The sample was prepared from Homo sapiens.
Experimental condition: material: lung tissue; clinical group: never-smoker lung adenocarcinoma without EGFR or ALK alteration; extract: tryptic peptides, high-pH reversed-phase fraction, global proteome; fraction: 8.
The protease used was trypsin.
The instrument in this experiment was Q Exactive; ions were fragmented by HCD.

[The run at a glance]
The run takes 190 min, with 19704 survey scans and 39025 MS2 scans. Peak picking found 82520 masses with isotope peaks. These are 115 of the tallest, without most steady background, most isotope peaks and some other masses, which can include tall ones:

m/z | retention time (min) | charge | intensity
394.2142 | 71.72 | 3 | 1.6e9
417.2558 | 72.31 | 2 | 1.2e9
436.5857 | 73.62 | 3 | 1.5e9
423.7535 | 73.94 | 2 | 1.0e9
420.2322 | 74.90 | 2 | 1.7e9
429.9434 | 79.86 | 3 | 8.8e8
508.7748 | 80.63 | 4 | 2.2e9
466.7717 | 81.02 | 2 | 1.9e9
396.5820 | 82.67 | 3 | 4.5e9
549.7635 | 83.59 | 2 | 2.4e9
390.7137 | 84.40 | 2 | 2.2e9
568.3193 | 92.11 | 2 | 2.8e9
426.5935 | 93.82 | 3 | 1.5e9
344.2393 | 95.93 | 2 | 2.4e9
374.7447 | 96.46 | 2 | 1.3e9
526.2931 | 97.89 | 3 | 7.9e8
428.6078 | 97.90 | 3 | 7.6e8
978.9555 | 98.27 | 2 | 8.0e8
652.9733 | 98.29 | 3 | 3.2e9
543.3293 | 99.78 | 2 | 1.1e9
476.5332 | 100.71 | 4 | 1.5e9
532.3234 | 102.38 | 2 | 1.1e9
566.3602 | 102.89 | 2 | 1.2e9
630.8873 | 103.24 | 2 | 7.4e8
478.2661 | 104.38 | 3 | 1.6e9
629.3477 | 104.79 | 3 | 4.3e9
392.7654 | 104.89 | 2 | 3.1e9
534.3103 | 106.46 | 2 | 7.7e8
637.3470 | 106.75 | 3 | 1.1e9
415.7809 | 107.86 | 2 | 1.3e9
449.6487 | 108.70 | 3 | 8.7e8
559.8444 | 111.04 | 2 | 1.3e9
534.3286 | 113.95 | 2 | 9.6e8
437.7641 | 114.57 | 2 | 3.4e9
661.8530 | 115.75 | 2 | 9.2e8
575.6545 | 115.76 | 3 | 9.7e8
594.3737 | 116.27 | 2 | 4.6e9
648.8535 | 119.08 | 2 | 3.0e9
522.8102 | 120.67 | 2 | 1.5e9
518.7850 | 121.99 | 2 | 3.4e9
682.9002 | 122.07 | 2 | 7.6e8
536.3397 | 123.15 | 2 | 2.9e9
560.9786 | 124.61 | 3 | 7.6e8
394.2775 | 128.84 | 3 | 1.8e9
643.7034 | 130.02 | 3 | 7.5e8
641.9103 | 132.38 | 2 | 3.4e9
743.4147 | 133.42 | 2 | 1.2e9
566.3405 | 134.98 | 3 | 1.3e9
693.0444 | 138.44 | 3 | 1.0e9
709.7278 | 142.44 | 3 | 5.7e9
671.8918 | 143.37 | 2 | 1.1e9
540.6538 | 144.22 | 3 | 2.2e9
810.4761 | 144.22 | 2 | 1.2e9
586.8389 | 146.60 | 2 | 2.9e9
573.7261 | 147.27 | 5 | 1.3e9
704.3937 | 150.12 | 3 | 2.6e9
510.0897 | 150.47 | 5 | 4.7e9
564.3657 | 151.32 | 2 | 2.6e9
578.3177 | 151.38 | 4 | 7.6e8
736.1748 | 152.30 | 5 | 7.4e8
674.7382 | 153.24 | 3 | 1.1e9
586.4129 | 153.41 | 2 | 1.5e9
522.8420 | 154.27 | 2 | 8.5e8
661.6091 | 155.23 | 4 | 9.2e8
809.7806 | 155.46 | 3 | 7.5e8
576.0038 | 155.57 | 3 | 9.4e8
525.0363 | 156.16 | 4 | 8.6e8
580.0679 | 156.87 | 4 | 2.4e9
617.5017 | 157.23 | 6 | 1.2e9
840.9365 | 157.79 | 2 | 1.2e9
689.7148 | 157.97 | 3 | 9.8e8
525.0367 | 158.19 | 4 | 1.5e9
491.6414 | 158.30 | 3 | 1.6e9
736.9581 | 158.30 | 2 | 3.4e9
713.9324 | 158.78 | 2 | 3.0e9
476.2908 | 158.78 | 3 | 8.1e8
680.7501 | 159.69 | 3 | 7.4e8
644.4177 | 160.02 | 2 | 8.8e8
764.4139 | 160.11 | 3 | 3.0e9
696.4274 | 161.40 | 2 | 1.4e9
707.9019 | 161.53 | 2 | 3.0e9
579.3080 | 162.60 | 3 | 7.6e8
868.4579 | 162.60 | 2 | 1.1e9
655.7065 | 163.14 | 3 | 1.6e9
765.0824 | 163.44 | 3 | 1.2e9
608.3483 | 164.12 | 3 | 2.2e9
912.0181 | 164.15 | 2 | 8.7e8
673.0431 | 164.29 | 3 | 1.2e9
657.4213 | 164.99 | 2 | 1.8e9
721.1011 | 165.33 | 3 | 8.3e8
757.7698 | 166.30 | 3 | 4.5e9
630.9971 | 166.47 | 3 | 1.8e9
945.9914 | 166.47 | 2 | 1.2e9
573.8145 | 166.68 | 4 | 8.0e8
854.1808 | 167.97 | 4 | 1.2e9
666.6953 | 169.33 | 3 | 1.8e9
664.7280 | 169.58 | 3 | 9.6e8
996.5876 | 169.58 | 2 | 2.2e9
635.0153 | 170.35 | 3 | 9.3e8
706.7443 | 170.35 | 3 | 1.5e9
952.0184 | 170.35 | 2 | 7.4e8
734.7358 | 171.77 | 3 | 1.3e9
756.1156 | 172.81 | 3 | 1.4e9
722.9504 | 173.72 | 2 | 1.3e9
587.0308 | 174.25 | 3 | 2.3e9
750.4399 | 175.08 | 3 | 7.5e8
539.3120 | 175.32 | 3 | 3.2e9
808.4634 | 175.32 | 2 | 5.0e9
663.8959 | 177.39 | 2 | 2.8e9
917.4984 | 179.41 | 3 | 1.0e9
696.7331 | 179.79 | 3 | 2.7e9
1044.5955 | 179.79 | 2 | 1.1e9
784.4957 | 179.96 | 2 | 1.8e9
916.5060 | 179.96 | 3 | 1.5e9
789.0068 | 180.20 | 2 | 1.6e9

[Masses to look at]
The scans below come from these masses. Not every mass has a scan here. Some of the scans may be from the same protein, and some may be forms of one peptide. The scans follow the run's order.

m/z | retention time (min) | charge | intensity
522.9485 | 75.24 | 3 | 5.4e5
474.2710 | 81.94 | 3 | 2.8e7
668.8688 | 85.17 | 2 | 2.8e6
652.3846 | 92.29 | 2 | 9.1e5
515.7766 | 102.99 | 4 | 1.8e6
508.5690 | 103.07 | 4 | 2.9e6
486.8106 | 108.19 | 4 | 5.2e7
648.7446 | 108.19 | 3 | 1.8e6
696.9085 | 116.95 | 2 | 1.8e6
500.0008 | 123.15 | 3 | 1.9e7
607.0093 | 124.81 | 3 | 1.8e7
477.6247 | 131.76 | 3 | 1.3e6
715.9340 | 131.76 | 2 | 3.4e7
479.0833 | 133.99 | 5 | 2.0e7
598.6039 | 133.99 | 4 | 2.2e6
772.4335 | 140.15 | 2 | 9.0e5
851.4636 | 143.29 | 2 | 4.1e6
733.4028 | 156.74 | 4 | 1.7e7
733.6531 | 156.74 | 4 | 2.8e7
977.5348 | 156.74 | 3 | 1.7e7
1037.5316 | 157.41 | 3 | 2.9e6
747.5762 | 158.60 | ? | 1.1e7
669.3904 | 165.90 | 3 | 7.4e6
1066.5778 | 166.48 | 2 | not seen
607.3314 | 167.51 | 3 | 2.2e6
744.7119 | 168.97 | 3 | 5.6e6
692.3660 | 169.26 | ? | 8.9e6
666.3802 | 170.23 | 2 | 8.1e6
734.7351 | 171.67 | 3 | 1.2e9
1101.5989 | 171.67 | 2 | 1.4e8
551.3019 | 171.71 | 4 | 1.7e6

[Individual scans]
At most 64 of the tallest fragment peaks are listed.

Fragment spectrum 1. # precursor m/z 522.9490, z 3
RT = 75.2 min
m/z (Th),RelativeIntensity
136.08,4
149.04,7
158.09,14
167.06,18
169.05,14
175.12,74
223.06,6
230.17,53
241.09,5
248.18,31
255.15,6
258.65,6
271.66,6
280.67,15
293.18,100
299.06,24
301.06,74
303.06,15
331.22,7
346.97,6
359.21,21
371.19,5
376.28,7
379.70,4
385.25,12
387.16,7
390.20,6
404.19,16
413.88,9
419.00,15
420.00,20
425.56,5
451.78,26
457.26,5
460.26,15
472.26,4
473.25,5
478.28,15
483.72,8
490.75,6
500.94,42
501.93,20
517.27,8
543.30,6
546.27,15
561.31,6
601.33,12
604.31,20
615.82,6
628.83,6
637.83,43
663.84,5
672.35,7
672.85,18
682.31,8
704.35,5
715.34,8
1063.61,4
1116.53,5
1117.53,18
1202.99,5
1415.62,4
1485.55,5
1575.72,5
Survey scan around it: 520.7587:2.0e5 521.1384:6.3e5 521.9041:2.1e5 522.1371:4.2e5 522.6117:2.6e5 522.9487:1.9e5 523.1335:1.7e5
Proposed peptide: none found

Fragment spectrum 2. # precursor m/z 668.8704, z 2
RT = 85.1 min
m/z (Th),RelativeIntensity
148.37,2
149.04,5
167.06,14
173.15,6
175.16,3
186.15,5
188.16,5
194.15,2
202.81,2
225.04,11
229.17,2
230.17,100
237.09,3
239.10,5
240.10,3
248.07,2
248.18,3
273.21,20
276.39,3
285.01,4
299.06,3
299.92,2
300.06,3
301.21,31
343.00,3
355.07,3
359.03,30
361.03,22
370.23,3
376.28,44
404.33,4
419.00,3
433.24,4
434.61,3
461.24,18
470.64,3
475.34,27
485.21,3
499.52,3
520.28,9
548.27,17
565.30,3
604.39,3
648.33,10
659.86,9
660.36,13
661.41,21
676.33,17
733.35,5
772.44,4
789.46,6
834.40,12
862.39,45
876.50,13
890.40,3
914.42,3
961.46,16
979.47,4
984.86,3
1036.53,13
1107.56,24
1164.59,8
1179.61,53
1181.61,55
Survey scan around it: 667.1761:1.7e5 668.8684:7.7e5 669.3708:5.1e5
Proposed peptide: [TMT6plex]-AC[Carbamidomethyl]SQGEVK[TMT6plex]
Reliability: almost certain, 99%
Interpreted peaks: 376.28 [y1], 475.34 [y2], 604.39 [y3], 661.41 [y4], 789.46 [y5], 876.50 [y6], 1036.53 [y7], 301.21 [b1], 461.24 [b2], 548.27 [b3], 676.33 [b4], 733.35 [b5], 862.39 [b6], 961.46 [b7], 772.44 [y5-NH3], 273.21 [a1], 433.24 [a2], 520.28 [a3], 648.33 [a4], 834.40 [a6], 659.86 [precursor-H2O 2+], 660.36 [precursor-NH3 2+], 248.07 [C[Carbamidomethyl]S internal], 230.17 [whole tag]

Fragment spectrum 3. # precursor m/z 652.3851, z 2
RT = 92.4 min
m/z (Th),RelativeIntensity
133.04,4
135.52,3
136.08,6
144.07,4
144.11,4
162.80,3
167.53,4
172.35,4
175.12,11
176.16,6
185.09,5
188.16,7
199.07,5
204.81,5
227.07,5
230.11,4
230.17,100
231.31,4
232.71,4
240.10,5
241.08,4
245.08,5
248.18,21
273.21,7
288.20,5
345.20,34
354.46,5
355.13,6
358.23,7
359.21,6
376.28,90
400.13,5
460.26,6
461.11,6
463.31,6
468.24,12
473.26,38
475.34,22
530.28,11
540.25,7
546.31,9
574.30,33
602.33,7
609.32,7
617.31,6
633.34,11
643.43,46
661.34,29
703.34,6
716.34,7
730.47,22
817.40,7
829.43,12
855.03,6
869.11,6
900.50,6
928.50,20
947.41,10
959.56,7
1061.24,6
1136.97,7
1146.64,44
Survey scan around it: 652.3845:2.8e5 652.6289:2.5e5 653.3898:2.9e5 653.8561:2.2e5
Proposed peptide: [TMT6plex]-DQTSPAVK[TMT6plex]
Reliability: almost certain, 99%
Interpreted peaks: 376.28 [y1], 475.34 [y2], 643.43 [y4], 730.47 [y5], 959.56 [y7], 345.20 [b1], 473.26 [b2], 574.30 [b3], 661.34 [b4], 829.43 [b6], 928.50 [b7], 546.31 [a3], 633.34 [a4], 900.50 [a7], 185.09 [SP internal], 230.11 [QT internal], 230.17 [whole tag]

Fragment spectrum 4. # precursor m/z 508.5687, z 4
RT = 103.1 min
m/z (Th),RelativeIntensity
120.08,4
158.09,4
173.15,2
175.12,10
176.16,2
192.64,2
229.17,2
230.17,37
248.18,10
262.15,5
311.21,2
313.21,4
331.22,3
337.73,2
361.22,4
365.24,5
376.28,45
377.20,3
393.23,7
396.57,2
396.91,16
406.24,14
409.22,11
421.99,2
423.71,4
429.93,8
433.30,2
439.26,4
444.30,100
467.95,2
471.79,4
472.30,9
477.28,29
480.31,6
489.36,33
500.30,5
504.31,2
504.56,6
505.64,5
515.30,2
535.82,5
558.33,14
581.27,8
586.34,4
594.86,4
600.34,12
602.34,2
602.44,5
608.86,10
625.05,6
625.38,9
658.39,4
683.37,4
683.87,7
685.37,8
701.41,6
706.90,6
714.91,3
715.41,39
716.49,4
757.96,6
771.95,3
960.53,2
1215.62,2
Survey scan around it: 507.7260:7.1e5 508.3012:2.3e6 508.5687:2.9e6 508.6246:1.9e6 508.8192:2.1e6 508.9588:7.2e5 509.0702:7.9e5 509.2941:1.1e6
Proposed peptide: [TMT6plex]-SK[TMT6plex]REQEVNILK[TMT6plex]
Reliability: almost certain, 99%
Interpreted peaks: 376.28 [y1], 489.36 [y2], 602.44 [y3], 716.49 [y4], 337.73 [b2 2+], 480.31 [b4 2+], 608.86 [b6 2+], 406.24 [b6 3+], 658.39 [b7 2+], 439.26 [b7 3+], 715.41 [b8 2+], 477.28 [b8 3+], 771.95 [b9 2+], 471.79 [b4-NH3 2+], 535.82 [b5-NH3 2+], 600.34 [b6-NH3 2+], 706.90 [b8-NH3 2+], 504.31 [precursor-NH3 4+], 230.17 [whole tag]

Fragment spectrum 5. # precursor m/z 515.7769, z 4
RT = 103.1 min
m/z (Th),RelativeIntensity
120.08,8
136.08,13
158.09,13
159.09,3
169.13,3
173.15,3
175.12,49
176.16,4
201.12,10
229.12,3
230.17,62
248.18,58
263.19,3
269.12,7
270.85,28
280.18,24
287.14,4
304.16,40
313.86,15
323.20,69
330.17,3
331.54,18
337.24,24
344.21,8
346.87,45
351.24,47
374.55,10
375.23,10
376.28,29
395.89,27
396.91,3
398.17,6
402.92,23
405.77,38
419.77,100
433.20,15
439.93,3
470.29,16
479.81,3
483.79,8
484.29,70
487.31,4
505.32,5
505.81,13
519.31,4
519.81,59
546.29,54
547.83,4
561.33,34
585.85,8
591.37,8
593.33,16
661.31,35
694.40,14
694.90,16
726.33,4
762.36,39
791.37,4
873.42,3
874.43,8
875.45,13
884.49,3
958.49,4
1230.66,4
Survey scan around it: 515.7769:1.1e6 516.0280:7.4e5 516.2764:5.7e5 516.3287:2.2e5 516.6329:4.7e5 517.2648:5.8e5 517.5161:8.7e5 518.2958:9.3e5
Proposed peptide: [TMT6plex]-NK[TMT6plex]HEAM[Oxidation]ITDLEER
Reliability: almost certain, 99%
Interpreted peaks: 175.12 [y1], 304.16 [y2], 433.20 [y3], 546.29 [y4], 661.31 [y5], 762.36 [y6], 875.45 [y7], 344.21 [b1], 351.24 [b2 2+], 419.77 [b3 2+], 280.18 [b3 3+], 484.29 [b4 2+], 323.20 [b4 3+], 519.81 [b5 2+], 346.87 [b5 3+], 593.33 [b6 2+], 395.89 [b6 3+], 158.09 [y1-NH3], 287.14 [y2-NH3], 958.49 [y8-CH4SO], 201.12 [DL-CO internal], 229.12 [DL internal], 330.17 [ITD internal], 230.17 [whole tag]

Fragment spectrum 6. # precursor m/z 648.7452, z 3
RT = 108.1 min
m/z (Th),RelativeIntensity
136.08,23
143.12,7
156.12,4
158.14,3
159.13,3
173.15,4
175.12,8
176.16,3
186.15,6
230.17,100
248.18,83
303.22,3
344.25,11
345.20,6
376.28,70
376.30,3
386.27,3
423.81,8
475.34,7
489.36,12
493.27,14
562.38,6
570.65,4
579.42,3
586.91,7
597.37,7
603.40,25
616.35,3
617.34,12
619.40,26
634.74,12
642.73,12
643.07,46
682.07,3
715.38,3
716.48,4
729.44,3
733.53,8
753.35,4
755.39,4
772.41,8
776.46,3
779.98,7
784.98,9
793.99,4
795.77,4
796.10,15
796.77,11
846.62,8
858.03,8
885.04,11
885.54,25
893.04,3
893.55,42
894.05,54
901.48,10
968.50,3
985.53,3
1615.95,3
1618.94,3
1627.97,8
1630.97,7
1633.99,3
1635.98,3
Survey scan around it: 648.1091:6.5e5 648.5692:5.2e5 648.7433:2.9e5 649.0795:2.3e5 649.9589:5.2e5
Proposed peptide: [TMT6plex]-REQEVNILK[TMT6plex]K[TMT6plex]
Reliability: almost certain, 99%
Interpreted peaks: 376.28 [y1], 733.53 [y2], 846.62 [y3], 423.81 [y3 2+], 586.91 [y6 2+], 779.98 [y9 2+], 772.41 [b4], 985.53 [b6], 493.27 [b6 2+], 784.98 [b9 2+], 755.39 [b4-NH3], 968.50 [b6-NH3], 776.46 [b9-NH3 2+], 643.07 [precursor-NH3 3+], 230.17 [whole tag]

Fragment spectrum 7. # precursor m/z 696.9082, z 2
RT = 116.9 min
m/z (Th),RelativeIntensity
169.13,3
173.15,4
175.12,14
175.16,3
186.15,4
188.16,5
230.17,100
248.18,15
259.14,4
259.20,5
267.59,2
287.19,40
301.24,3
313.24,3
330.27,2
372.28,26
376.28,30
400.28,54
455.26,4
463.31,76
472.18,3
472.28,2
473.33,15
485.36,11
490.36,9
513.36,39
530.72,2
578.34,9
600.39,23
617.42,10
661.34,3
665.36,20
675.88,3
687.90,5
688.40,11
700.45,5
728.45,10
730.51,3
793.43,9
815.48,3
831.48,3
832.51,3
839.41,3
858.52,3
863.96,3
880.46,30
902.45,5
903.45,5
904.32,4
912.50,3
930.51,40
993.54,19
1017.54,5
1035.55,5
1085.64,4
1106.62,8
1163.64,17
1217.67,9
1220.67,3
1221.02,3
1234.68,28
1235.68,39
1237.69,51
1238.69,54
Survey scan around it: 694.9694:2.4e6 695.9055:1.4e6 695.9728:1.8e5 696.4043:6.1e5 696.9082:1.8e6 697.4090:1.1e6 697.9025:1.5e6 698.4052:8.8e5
Proposed peptide: [TMT6plex]-GLLSQSDSK[TMT6plex]
Reliability: almost certain, 99%
Interpreted peaks: 376.28 [y1], 463.31 [y2], 578.34 [y3], 665.36 [y4], 793.43 [y5], 880.46 [y6], 993.54 [y7], 1106.62 [y8], 287.19 [b1], 400.28 [b2], 513.36 [b3], 600.39 [b4], 728.45 [b5], 815.48 [b6], 930.51 [b7], 1017.54 [b8], 912.50 [b7-H2O], 259.20 [a1], 372.28 [a2], 485.36 [a3], 700.45 [a5], 687.90 [precursor-H2O 2+], 688.40 [precursor-NH3 2+], 230.17 [whole tag]

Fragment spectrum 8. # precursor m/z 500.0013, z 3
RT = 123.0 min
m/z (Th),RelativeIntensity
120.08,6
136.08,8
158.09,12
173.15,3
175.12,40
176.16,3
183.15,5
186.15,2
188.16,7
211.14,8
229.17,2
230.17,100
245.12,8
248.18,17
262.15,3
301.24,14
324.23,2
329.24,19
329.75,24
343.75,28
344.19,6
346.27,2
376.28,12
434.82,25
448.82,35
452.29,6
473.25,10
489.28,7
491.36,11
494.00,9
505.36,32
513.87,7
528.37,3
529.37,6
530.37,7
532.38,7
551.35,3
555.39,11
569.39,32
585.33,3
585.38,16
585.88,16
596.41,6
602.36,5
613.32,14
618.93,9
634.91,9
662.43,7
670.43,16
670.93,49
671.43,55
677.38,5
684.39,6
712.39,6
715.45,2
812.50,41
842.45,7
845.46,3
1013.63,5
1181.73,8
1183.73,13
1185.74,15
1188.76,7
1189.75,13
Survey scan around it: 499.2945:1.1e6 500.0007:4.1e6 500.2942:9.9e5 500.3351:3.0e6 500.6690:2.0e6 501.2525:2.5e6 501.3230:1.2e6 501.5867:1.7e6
Proposed peptide: [TMT6plex]-VK[TMT6plex]PLLQVSR
Reliability: almost certain, 99%
Interpreted peaks: 175.12 [y1], 262.15 [y2], 489.28 [y4], 602.36 [y5], 715.45 [y6], 812.50 [y7], 585.38 [y8 2+], 329.24 [b1], 343.75 [b2 2+], 448.82 [b4 2+], 505.36 [b5 2+], 569.39 [b6 2+], 618.93 [b7 2+], 158.09 [y1-NH3], 245.12 [y2-NH3], 344.19 [y3-NH3], 301.24 [a1], 494.00 [precursor-H2O 3+], 324.23 [PLL internal], 452.29 [PLLQ internal], 551.35 [PLLQV internal], 230.17 [whole tag], 585.88 [y8 2+ M+1]

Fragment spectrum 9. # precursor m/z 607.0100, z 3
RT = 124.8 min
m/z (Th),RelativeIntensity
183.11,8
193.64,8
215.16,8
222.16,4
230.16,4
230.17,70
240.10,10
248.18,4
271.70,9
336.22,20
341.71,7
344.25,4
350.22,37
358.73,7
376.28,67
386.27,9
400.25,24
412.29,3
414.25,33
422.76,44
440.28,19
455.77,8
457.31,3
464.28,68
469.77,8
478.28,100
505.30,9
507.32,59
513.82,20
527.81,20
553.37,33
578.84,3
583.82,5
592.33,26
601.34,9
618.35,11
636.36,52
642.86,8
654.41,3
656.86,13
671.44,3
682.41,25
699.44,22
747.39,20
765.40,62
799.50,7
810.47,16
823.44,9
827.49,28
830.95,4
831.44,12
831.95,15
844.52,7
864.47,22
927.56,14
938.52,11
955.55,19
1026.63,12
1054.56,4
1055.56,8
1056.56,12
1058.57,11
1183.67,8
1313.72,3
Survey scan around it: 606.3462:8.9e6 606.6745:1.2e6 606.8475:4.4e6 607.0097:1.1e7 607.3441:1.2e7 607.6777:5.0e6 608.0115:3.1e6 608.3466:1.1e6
Proposed peptide: [TMT6plex]-RALEQQVEEMK[TMT6plex]
Reliability: almost certain, 99%
Interpreted peaks: 376.28 [y1], 507.32 [y2], 636.36 [y3], 765.40 [y4], 864.47 [y5], 386.27 [b1], 193.64 [b1 2+], 457.31 [b2], 699.44 [b4], 350.22 [b4 2+], 827.49 [b5], 414.25 [b5 2+], 955.55 [b6], 478.28 [b6 2+], 527.81 [b7 2+], 1183.67 [b8], 592.33 [b8 2+], 656.86 [b9 2+], 618.35 [y3-H2O], 747.39 [y4-H2O], 440.28 [b2-NH3], 553.37 [b3-NH3], 682.41 [b4-NH3], 341.71 [b4-NH3 2+], 810.47 [b5-NH3], 938.52 [b6-NH3], 469.77 [b6-NH3 2+], 583.82 [b8-NH3 2+], 671.44 [a4], 799.50 [a5], 927.56 [a6], 601.34 [precursor-NH3 3+], 230.17 [whole tag]

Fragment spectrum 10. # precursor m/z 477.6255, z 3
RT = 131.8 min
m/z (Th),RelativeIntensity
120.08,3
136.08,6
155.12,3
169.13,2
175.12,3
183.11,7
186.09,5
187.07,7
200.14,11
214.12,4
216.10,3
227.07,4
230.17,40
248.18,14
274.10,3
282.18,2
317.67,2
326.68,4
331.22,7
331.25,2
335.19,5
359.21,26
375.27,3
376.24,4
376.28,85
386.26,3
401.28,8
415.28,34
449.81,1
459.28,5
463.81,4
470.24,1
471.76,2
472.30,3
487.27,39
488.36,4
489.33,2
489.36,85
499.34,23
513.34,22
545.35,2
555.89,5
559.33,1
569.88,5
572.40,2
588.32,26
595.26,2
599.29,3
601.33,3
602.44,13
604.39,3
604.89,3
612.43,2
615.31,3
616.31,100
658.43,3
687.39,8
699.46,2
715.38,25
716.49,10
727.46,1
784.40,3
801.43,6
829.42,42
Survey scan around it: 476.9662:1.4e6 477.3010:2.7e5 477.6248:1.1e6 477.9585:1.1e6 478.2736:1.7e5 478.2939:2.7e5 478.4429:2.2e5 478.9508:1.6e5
Compared with scan 4, this peptide measures about 600.39 Da lighter. The peaks in common include that scan's y1, y2, y3 and y4.
Proposed peptide: [TMT6plex]-EQEVNILK[TMT6plex]
Reliability: almost certain, 99%
Interpreted peaks: 376.28 [y1], 489.36 [y2], 602.44 [y3], 716.49 [y4], 359.21 [b1], 487.27 [b2], 616.31 [b3], 715.38 [b4], 829.42 [b5], 699.46 [y4-NH3], 470.24 [b2-NH3], 599.29 [b3-NH3], 331.22 [a1], 459.28 [a2], 588.32 [a3], 687.39 [a4], 801.43 [a5], 214.12 [VN internal], 230.17 [whole tag]

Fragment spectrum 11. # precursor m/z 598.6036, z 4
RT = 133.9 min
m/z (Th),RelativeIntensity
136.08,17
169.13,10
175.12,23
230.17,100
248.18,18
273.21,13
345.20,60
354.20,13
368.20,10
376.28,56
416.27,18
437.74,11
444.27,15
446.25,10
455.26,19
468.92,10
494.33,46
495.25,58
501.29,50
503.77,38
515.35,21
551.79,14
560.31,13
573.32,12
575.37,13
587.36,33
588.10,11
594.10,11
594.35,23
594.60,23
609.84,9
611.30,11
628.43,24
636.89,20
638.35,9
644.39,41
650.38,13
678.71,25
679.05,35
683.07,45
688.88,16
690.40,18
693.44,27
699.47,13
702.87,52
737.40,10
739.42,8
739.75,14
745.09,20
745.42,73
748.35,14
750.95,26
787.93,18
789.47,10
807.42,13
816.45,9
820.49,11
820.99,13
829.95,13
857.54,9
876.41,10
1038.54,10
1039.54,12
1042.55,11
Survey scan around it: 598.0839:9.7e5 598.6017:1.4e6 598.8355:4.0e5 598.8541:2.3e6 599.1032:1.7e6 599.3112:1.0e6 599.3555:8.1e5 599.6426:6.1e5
Proposed peptide: [TMT6plex]-DVGPHRDLVGELGTALRK[TMT6plex]
Reliability: almost certain, 99%
Interpreted peaks: 376.28 [y1], 494.33 [y7 2+], 587.36 [y9 2+], 636.89 [y10 2+], 693.44 [y11 2+], 750.95 [y12 2+], 683.07 [y17 3+], 345.20 [b1], 444.27 [b2], 501.29 [b3], 368.20 [b5 2+], 446.25 [b6 2+], 503.77 [b7 2+], 560.31 [b8 2+], 609.84 [b9 2+], 638.35 [b10 2+], 702.87 [b11 2+], 468.92 [b11 3+], 787.93 [b13 2+], 515.35 [y2-NH3], 628.43 [y3-NH3], 699.47 [y4-NH3], 857.54 [y6-NH3], 820.49 [y13-NH3 2+], 437.74 [b6-NH3 2+], 495.25 [b7-NH3 2+], 551.79 [b8-NH3 2+], 829.95 [b14-NH3 2+], 416.27 [a2], 594.10 [precursor-H2O 4+], 594.35 [precursor-NH3 4+], 230.17 [whole tag], 594.60 [precursor-NH3 4+ M+1], 820.99 [y13-NH3 2+ M+1]
Likely co-fragmented peptide: [TMT6plex]-SNAAAYLQHLC[Carbamidomethyl]YR/3 at m/z 599.31, with 175.12 [y1], 573.32 [b4], 611.30 [y4], 748.35 [y5], 807.42 [b6], 876.41 [y6]

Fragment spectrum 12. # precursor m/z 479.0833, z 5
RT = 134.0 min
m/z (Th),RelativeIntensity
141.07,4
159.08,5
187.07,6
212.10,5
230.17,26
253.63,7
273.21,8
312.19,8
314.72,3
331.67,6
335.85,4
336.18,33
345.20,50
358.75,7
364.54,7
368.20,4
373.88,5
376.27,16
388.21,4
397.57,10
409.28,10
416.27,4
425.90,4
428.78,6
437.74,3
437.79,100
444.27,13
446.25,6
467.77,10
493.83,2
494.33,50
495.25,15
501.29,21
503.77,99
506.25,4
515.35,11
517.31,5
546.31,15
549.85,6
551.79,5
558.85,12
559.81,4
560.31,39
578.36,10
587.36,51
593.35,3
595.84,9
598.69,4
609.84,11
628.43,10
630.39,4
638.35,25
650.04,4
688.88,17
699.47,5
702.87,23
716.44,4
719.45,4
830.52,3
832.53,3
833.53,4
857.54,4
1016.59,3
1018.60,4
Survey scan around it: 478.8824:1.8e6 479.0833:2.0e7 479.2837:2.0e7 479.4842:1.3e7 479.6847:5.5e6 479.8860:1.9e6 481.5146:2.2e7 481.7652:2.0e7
Same neutral mass as scan 11, at another charge and at about the same time. Recurring here: that scan's b7 2+, b8 2+, b9 2+, b10 2+, b11 2+, y1, y7 2+ and y9 2+.
Proposed peptide: [TMT6plex]-DVGPHRDLVGELGTALRK[TMT6plex]
Reliability: almost certain, 99%
Interpreted peaks: 376.27 [y1], 358.75 [y4 2+], 409.28 [y5 2+], 437.79 [y6 2+], 494.33 [y7 2+], 558.85 [y8 2+], 587.36 [y9 2+], 598.69 [y14 3+], 650.04 [y16 3+], 345.20 [b1], 444.27 [b2], 501.29 [b3], 368.20 [b5 2+], 446.25 [b6 2+], 503.77 [b7 2+], 336.18 [b7 3+], 560.31 [b8 2+], 373.88 [b8 3+], 609.84 [b9 2+], 638.35 [b10 2+], 425.90 [b10 3+], 702.87 [b11 2+], 515.35 [y2-NH3], 628.43 [y3-NH3], 314.72 [y3-NH3 2+], 699.47 [y4-NH3], 857.54 [y6-NH3], 428.78 [y6-H2O 2+], 549.85 [y8-H2O 2+], 578.36 [y9-H2O 2+], 437.74 [b6-NH3 2+], 495.25 [b7-NH3 2+], 551.79 [b8-NH3 2+], 416.27 [a2], 141.07 [GT-H2O internal], 159.08 [GT internal], 187.07 [GE internal], 506.25 [PHRD internal], 230.17 [whole tag]

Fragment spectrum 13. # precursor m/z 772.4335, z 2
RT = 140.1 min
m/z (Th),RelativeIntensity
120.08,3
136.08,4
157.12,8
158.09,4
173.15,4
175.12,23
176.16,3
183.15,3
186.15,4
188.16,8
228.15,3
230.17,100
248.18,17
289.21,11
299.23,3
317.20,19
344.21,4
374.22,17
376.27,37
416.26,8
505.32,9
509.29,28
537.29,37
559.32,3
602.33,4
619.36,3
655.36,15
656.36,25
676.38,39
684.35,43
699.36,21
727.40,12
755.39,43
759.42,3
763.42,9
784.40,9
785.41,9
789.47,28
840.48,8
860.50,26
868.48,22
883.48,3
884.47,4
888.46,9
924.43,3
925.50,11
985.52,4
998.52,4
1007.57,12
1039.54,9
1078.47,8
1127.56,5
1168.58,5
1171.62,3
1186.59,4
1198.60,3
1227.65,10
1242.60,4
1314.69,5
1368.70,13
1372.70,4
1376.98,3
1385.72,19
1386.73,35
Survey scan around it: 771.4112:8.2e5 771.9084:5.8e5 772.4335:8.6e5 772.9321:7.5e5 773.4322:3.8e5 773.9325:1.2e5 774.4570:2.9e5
Proposed peptide: [TMT6plex]-SGYFALGNEK[TMT6plex]
Reliability: highly likely, 90%
Interpreted peaks: 376.27 [y1], 505.32 [y2], 619.36 [y3], 676.38 [y4], 789.47 [y5], 860.50 [y6], 1007.57 [y7], 1227.65 [y9], 317.20 [b1], 374.22 [b2], 537.29 [b3], 684.35 [b4], 755.39 [b5], 868.48 [b6], 925.50 [b7], 1039.54 [b8], 1168.58 [b9], 602.33 [y3-NH3], 289.21 [a1], 509.29 [a3], 656.36 [a4], 727.40 [a5], 840.48 [a6], 763.42 [precursor-H2O 2+], 120.08 [F immonium], 136.08 [Y immonium], 230.17 [whole tag]

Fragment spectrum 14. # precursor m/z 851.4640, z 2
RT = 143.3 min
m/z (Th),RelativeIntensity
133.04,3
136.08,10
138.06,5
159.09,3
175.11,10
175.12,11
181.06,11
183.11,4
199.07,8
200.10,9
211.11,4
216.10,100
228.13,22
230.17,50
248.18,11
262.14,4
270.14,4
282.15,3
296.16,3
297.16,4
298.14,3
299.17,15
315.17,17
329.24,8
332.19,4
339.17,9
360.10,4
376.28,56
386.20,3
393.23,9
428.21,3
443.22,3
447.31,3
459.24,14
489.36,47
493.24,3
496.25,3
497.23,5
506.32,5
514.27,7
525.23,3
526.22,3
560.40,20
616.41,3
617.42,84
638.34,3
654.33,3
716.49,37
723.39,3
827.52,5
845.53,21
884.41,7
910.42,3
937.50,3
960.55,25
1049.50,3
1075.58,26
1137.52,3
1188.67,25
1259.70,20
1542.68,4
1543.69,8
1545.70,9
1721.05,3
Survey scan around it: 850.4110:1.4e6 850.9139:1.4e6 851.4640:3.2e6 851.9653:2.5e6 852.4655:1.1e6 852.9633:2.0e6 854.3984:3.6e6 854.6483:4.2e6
Proposed peptide: SQVQALDDEVGALK[TMT6plex]
Reliability: almost certain, 99%
Interpreted peaks: 376.28 [y1], 489.36 [y2], 560.40 [y3], 617.42 [y4], 716.49 [y5], 845.53 [y6], 960.55 [y7], 1075.58 [y8], 1188.67 [y9], 1259.70 [y10], 216.10 [b2], 315.17 [b3], 443.22 [b4], 514.27 [b5], 827.52 [y6-H2O], 199.07 [b2-NH3], 297.16 [b3-H2O], 298.14 [b3-NH3], 496.25 [b5-H2O], 497.23 [b5-NH3], 200.10 [QA internal], 228.13 [QV internal], 299.17 [VQA internal], 360.10 [DDE internal], 428.21 [QALD internal], 230.17 [whole tag]

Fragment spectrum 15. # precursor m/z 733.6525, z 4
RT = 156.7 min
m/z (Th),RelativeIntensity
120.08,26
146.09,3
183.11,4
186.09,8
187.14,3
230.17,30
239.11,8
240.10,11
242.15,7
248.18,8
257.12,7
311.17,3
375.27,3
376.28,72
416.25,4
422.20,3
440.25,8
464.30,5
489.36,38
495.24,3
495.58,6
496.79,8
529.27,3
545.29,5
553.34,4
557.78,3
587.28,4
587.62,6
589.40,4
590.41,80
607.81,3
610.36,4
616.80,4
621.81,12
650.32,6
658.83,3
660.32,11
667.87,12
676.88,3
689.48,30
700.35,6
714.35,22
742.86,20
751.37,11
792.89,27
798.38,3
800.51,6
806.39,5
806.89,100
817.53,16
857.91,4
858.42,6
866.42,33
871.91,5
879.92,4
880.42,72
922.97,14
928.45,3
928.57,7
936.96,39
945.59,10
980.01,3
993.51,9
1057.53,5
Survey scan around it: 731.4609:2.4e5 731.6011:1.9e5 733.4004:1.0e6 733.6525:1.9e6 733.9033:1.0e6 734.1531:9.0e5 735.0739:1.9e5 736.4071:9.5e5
Proposed peptide: [TMT6plex]-WEDRGPSGQGQGQFLIQQVTLK[TMT6plex] via the M+1 peak
Reliability: almost certain, 99%
Interpreted peaks: 376.28 [y1], 489.36 [y2], 590.41 [y3], 689.48 [y4], 817.53 [y5], 945.59 [y6], 416.25 [b1], 545.29 [b2], 660.32 [b3], 1057.53 [b7], 529.27 [b7 2+], 557.78 [b8 2+], 621.81 [b9 2+], 650.32 [b10 2+], 714.35 [b11 2+], 742.86 [b12 2+], 806.89 [b13 2+], 880.42 [b14 2+], 936.96 [b15 2+], 993.51 [b16 2+], 800.51 [y5-NH3], 928.57 [y6-NH3], 464.30 [y6-H2O 2+], 798.38 [b13-NH3 2+], 871.91 [b14-NH3 2+], 928.45 [b15-NH3 2+], 186.09 [GQ internal], 242.15 [IQ internal], 257.12 [QQ internal], 120.08 [F immonium], 230.17 [whole tag]

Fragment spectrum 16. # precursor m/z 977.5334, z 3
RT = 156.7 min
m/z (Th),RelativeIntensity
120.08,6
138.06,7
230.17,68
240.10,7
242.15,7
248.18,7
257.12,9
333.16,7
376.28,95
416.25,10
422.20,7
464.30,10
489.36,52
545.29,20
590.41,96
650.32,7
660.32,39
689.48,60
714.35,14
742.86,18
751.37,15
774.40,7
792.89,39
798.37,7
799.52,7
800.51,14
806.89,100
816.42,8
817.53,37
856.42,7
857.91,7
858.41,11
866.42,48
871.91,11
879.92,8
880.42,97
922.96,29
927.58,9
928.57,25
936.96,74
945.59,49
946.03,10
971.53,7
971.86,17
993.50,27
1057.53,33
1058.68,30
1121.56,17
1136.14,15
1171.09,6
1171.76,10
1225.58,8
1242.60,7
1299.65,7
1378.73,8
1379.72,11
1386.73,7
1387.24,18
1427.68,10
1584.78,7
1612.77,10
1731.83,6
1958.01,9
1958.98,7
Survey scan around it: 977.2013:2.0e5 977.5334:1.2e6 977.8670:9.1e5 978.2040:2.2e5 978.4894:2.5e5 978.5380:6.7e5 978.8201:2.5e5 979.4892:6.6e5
Proposed peptide: [TMT6plex]-WEDRGPSGQGQGQFLIQQVTLK[TMT6plex]
Reliability: almost certain, 99%
Interpreted peaks: 376.28 [y1], 489.36 [y2], 590.41 [y3], 689.48 [y4], 817.53 [y5], 945.59 [y6], 1058.68 [y7], 1171.76 [y8], 1136.14 [y19 2+], 416.25 [b1], 545.29 [b2], 660.32 [b3], 816.42 [b4], 1057.53 [b7], 1242.60 [b9], 650.32 [b10 2+], 1427.68 [b11], 714.35 [b11 2+], 742.86 [b12 2+], 1612.77 [b13], 806.89 [b13 2+], 880.42 [b14 2+], 936.96 [b15 2+], 993.50 [b16 2+], 1121.56 [b18 2+], 1171.09 [b19 2+], 799.52 [y5-H2O], 800.51 [y5-NH3], 927.58 [y6-H2O], 928.57 [y6-NH3], 464.30 [y6-H2O 2+], 856.42 [b5-NH3], 1225.58 [b9-NH3], 798.37 [b13-NH3 2+], 871.91 [b14-NH3 2+], 1584.78 [a13], 971.53 [precursor-H2O 3+], 971.86 [precursor-NH3 3+], 242.15 [IQ internal], 257.12 [QQ internal], 333.16 [GQF internal], 120.08 [F immonium], 230.17 [whole tag]

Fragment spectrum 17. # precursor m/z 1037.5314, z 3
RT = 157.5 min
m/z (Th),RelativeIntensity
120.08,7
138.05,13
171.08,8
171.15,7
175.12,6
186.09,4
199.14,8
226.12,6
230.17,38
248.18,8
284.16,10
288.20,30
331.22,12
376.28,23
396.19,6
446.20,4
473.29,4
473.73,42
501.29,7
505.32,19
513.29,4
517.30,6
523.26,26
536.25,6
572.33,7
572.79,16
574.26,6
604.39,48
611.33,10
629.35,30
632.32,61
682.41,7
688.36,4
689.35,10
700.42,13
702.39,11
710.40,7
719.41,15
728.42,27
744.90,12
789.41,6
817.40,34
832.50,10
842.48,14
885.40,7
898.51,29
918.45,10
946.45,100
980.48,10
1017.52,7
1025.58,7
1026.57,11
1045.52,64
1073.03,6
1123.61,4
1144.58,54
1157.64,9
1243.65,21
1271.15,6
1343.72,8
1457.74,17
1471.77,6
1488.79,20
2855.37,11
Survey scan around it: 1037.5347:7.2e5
Proposed peptide: [TMT6plex]-TWDGQEVVVVDTPSFNQM[Oxidation]LDVEK[TMT6plex]
Reliability: almost certain, 99%
Interpreted peaks: 376.28 [y1], 505.32 [y2], 604.39 [y3], 719.41 [y4], 832.50 [y5], 331.22 [b1], 517.30 [b2], 632.32 [b3], 689.35 [b4], 817.40 [b5], 946.45 [b6], 1045.52 [b7], 1144.58 [b8], 1243.65 [b9], 1457.74 [b11], 702.39 [y4-NH3], 1157.64 [y8-CH4SO], 1488.79 [y11-CH4SO], 789.41 [a5], 918.45 [a6], 1017.52 [a7], 171.15 [VV-CO internal], 186.09 [GQ internal], 199.14 [VV internal], 446.20 [PSFN internal], 574.26 [PSFNQ internal], 120.08 [F immonium], 230.17 [whole tag]

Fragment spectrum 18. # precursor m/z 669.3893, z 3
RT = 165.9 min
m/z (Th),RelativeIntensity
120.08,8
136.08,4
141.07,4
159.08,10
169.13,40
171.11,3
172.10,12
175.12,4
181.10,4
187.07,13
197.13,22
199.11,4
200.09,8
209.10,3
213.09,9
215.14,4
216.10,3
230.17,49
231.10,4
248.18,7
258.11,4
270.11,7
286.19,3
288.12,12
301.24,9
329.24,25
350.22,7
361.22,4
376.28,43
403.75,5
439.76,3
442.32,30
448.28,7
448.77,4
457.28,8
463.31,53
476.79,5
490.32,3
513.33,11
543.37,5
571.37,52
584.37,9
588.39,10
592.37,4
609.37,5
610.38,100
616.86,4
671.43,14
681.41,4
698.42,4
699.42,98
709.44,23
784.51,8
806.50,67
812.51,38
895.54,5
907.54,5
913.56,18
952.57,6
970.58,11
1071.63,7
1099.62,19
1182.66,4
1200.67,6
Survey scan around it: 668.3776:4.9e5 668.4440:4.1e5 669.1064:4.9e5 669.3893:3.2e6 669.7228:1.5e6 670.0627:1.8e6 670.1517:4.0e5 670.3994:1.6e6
Proposed peptide: [TMT6plex]-VLEQLTGQ[Deamidated]TPVFSK[TMT6plex]
Reliability: almost certain, 99%
Interpreted peaks: 376.28 [y1], 463.31 [y2], 610.38 [y3], 709.44 [y4], 806.50 [y5], 403.75 [y5 2+], 907.54 [y6], 329.24 [b1], 442.32 [b2], 571.37 [b3], 699.42 [b4], 812.51 [b5], 913.56 [b6], 970.58 [b7], 1099.62 [b8], 1200.67 [b9], 592.37 [y3-H2O], 681.41 [b4-H2O], 895.54 [b6-H2O], 952.57 [b7-H2O], 1182.66 [b9-H2O], 301.24 [a1], 543.37 [a3], 671.43 [a4], 784.51 [a5], 1071.63 [a8], 141.07 [TG-H2O internal], 159.08 [TG internal], 169.13 [PV-CO internal], 171.11 [TP-CO internal], 181.10 [TP-H2O internal], 187.07 [GQ[Deamidated] internal], 197.13 [PV internal], 199.11 [TP internal], 213.09 [Q[Deamidated]T-H2O internal], 215.14 [LT internal], 231.10 [Q[Deamidated]T internal], 258.11 [EQ internal], 270.11 [TGQ[Deamidated]-H2O internal], 288.12 [TGQ[Deamidated] internal], 120.08 [F immonium], 230.17 [whole tag]

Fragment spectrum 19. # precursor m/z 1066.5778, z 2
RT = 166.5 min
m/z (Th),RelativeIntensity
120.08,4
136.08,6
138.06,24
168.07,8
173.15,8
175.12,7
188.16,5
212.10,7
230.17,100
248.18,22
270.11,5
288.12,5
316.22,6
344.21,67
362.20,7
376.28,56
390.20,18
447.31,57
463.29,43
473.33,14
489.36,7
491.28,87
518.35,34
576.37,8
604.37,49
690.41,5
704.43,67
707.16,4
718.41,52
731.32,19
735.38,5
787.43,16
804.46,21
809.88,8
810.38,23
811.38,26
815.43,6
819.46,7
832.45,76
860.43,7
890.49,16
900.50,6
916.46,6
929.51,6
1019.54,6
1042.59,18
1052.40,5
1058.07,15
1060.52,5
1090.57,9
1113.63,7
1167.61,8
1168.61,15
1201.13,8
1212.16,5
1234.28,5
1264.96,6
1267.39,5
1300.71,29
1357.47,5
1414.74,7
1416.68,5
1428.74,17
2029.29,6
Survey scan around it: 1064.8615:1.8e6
Proposed peptide: [TMT6plex]-NFINNPLAQ[Deamidated]ADWAAK[TMT6plex]
Reliability: almost certain, 99%
Interpreted peaks: 376.28 [y1], 447.31 [y2], 518.35 [y3], 704.43 [y4], 819.46 [y5], 890.49 [y6], 1019.54 [y7], 1090.57 [y8], 1300.71 [y10], 344.21 [b1], 491.28 [b2], 604.37 [b3], 718.41 [b4], 832.45 [b5], 929.51 [b6], 1042.59 [b7], 1113.63 [b8], 1428.74 [b11], 815.43 [b5-NH3], 316.22 [a1], 463.29 [a2], 576.37 [a3], 690.41 [a4], 804.46 [a5], 1058.07 [precursor-NH3 2+], 212.10 [NP internal], 120.08 [F immonium], 230.17 [whole tag]

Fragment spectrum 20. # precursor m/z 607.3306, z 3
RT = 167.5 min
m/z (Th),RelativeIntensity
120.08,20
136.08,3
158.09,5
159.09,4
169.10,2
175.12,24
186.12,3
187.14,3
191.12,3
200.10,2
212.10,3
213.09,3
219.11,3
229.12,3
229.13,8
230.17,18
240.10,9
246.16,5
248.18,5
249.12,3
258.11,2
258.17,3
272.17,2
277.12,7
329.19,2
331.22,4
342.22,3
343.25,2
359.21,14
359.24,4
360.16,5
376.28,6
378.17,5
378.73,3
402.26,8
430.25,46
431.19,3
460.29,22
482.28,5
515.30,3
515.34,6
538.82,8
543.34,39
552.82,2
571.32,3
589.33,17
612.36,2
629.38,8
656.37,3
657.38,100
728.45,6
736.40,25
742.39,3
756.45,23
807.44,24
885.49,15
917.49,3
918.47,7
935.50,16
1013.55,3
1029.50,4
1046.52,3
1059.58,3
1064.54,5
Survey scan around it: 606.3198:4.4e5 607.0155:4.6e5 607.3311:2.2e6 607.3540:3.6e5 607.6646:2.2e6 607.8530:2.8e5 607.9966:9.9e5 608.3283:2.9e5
Proposed peptide: [TMT6plex]-EAINVEQAFQ[Deamidated]TIAR
Reliability: almost certain, 99%
Interpreted peaks: 175.12 [y1], 246.16 [y2], 359.24 [y3], 460.29 [y4], 589.33 [y5], 736.40 [y6], 807.44 [y7], 935.50 [y8], 1064.54 [y9], 359.21 [b1], 430.25 [b2], 543.34 [b3], 657.38 [b4], 756.45 [b5], 885.49 [b6], 1013.55 [b7], 158.09 [y1-NH3], 229.13 [y2-NH3], 342.22 [y3-NH3], 571.32 [y5-H2O], 917.49 [y8-H2O], 918.47 [y8-NH3], 1046.52 [y9-H2O], 331.22 [a1], 402.26 [a2], 515.34 [a3], 629.38 [a4], 728.45 [a5], 191.12 [AF-CO internal], 200.10 [QA internal], 219.11 [AF internal], 229.12 [VE internal], 240.10 [EQ-H2O internal], 249.12 [FQ[Deamidated]-CO internal], 258.11 [EQ internal], 277.12 [FQ[Deamidated] internal], 360.16 [FQ[Deamidated]T-H2O internal], 378.17 [FQ[Deamidated]T internal], 120.08 [F immonium], 230.17 [whole tag]

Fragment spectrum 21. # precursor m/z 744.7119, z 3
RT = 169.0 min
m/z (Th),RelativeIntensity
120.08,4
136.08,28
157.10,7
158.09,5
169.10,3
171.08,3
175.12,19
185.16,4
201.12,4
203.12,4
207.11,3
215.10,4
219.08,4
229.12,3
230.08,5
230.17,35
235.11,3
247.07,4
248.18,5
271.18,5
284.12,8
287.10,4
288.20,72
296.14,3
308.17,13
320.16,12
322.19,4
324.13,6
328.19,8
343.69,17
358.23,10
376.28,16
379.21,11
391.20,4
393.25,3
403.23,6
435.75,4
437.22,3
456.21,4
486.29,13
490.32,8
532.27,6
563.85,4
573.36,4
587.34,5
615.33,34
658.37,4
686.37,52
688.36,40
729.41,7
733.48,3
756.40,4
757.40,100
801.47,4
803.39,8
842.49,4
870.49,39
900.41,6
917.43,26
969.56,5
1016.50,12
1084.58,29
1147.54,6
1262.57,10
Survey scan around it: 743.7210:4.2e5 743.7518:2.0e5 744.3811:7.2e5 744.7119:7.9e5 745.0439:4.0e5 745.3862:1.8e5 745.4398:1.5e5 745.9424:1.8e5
Proposed peptide: no peptide assigned

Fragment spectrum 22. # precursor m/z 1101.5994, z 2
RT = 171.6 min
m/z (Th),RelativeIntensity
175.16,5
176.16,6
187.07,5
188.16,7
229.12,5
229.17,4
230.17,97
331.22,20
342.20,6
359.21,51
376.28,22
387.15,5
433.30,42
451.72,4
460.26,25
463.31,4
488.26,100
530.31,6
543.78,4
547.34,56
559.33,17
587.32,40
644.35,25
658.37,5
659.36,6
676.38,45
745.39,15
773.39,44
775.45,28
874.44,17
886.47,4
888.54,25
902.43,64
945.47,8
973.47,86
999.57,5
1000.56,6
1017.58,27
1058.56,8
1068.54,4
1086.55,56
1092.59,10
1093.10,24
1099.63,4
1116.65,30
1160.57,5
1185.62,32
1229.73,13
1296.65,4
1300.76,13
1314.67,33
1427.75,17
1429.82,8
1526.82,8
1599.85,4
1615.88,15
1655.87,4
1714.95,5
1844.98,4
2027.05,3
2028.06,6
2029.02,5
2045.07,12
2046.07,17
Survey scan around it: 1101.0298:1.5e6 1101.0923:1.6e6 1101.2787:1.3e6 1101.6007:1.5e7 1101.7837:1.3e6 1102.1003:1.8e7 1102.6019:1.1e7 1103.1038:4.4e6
Proposed peptide: [TMT6plex]-EEVGEEAIVELVENGK[TMT6plex]
Reliability: almost certain, 99%
Interpreted peaks: 376.28 [y1], 433.30 [y2], 547.34 [y3], 676.38 [y4], 775.45 [y5], 888.54 [y6], 1017.58 [y7], 1116.65 [y8], 1229.73 [y9], 1300.76 [y10], 1429.82 [y11], 1615.88 [y13], 1714.95 [y14], 359.21 [b1], 488.26 [b2], 587.32 [b3], 644.35 [b4], 773.39 [b5], 902.43 [b6], 973.47 [b7], 1086.55 [b8], 1185.62 [b9], 1314.67 [b10], 1427.75 [b11], 1526.82 [b12], 1655.87 [b13], 530.31 [y3-NH3], 658.37 [y4-H2O], 659.36 [y4-NH3], 999.57 [y7-H2O], 1000.56 [y7-NH3], 1099.63 [y8-NH3], 1068.54 [b8-H2O], 1296.65 [b10-H2O], 331.22 [a1], 460.26 [a2], 559.33 [a3], 745.39 [a5], 874.44 [a6], 945.47 [a7], 1058.56 [a8], 1092.59 [precursor-H2O 2+], 1093.10 [precursor-NH3 2+], 187.07 [GE internal], 229.12 [EV internal], 342.20 [IVE internal], 387.15 [GEEA internal], 230.17 [whole tag]

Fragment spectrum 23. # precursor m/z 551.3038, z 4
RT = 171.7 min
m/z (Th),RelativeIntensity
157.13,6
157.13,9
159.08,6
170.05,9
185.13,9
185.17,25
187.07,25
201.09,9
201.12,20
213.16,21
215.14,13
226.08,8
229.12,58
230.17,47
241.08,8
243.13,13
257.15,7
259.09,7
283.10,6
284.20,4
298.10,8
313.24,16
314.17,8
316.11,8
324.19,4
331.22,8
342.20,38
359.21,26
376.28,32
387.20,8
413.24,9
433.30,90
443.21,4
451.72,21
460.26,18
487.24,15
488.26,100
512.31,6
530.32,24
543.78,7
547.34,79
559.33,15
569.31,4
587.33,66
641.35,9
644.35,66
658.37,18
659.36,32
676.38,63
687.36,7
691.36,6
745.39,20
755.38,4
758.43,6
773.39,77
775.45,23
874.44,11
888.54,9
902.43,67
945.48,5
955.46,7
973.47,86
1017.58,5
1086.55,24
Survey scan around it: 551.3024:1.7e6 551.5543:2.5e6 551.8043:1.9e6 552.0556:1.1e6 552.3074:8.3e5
The same neutral mass as scan 22, at another charge and at about the same time. Shared peaks include that scan's b8, y1, y2, y3, y4, y5, y6 and y7.
Proposed peptide: [TMT6plex]-EEVGEEAIVELVENGK[TMT6plex]
Reliability: almost certain, 99%
Interpreted peaks: 376.28 [y1], 433.30 [y2], 547.34 [y3], 676.38 [y4], 775.45 [y5], 888.54 [y6], 1017.58 [y7], 359.21 [b1], 488.26 [b2], 587.33 [b3], 644.35 [b4], 773.39 [b5], 902.43 [b6], 973.47 [b7], 1086.55 [b8], 530.32 [y3-NH3], 658.37 [y4-H2O], 659.36 [y4-NH3], 758.43 [y5-NH3], 569.31 [b3-H2O], 755.38 [b5-H2O], 955.46 [b7-H2O], 331.22 [a1], 460.26 [a2], 559.33 [a3], 745.39 [a5], 874.44 [a6], 945.48 [a7], 157.13 [AI-CO internal], 159.08 [GE-CO internal], 185.13 [AI internal], 185.17 [IV-CO internal], 187.07 [GE internal], 201.09 [EA internal], 201.12 [EV-CO internal], 213.16 [IV internal], 215.14 [EL-CO internal], 229.12 [EV internal], 241.08 [EE-H2O internal], 243.13 [EL internal], 259.09 [EE internal], 284.20 [AIV internal], 298.10 [GEE-H2O internal], 314.17 [EAI internal], 316.11 [GEE internal], 324.19 [IVE-H2O internal], 342.20 [IVE internal], 413.24 [EAIV internal], 443.21 [EEAI internal], 230.17 [whole tag]

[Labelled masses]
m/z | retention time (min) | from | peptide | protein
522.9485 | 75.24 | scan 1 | unknown | -
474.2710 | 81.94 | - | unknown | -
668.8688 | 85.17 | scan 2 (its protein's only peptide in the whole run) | [TMT6plex]-AC[Carbamidomethyl]SQGEVK[TMT6plex] | WNT2 (rests on one peptide)
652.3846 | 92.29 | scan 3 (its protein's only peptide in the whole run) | [TMT6plex]-DQTSPAVK[TMT6plex] | KIAA1671 (rests on one peptide)
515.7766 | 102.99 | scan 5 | [TMT6plex]-NK[TMT6plex]HEAM[Oxidation]ITDLEER | MYH9
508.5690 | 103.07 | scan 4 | [TMT6plex]-SK[TMT6plex]REQEVNILK[TMT6plex] | MYH9
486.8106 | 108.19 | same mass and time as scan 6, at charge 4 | [TMT6plex]-REQEVNILK[TMT6plex]K[TMT6plex] | MYH9
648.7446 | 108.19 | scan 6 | [TMT6plex]-REQEVNILK[TMT6plex]K[TMT6plex] | MYH9
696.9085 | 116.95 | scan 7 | [TMT6plex]-GLLSQSDSK[TMT6plex] | MYH9
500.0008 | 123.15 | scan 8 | [TMT6plex]-VK[TMT6plex]PLLQVSR | MYH9
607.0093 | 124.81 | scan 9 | [TMT6plex]-RALEQQVEEMK[TMT6plex] | MYH9
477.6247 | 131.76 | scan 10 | [TMT6plex]-EQEVNILK[TMT6plex] | MYH9
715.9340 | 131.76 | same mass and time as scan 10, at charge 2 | [TMT6plex]-EQEVNILK[TMT6plex] | MYH9
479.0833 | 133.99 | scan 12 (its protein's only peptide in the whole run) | [TMT6plex]-DVGPHRDLVGELGTALRK[TMT6plex] | FUCA1 (rests on one peptide)
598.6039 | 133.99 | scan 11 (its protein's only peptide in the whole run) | [TMT6plex]-DVGPHRDLVGELGTALRK[TMT6plex] | FUCA1 (rests on one peptide)
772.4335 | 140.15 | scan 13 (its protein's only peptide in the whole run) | [TMT6plex]-SGYFALGNEK[TMT6plex] | UTP18 (rests on one peptide)
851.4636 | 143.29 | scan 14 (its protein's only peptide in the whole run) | SQVQALDDEVGALK[TMT6plex] | MMRN2 (rests on one peptide)
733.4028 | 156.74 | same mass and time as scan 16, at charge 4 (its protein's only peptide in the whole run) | [TMT6plex]-WEDRGPSGQGQGQFLIQQVTLK[TMT6plex] | MOGS (rests on one peptide)
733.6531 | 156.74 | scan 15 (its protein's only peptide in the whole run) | [TMT6plex]-WEDRGPSGQGQGQFLIQQVTLK[TMT6plex] via the M+1 peak | MOGS (rests on one peptide)
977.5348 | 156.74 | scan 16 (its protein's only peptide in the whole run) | [TMT6plex]-WEDRGPSGQGQGQFLIQQVTLK[TMT6plex] | MOGS (rests on one peptide)
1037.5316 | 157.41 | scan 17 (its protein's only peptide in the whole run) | [TMT6plex]-TWDGQEVVVVDTPSFNQM[Oxidation]LDVEK[TMT6plex] | GIMAP8 (rests on one peptide)
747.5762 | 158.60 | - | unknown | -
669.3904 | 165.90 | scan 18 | [TMT6plex]-VLEQLTGQ[Deamidated]TPVFSK[TMT6plex] | RPL11
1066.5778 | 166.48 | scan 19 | [TMT6plex]-NFINNPLAQ[Deamidated]ADWAAK[TMT6plex] | MYH9
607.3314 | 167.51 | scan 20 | [TMT6plex]-EAINVEQAFQ[Deamidated]TIAR | RAB7A
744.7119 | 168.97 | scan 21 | unknown | -
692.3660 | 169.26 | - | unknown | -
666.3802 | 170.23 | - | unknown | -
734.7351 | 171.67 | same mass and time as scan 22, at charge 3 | [TMT6plex]-EEVGEEAIVELVENGK[TMT6plex] | MYH9
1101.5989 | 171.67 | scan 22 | [TMT6plex]-EEVGEEAIVELVENGK[TMT6plex] | MYH9
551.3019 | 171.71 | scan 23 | [TMT6plex]-EEVGEEAIVELVENGK[TMT6plex] | MYH9

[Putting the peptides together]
- Scans 4, 5, 6, 7, 8, 9, 10, 19, 22 and 23: 9 peptides of Myosin-9 (MYH9, P35579). These scans cover residues 15-29, 48-63, 834-842, 1023-1035, 1163-1174, 1287-1295 and 1528-1538 of its 1960 residues.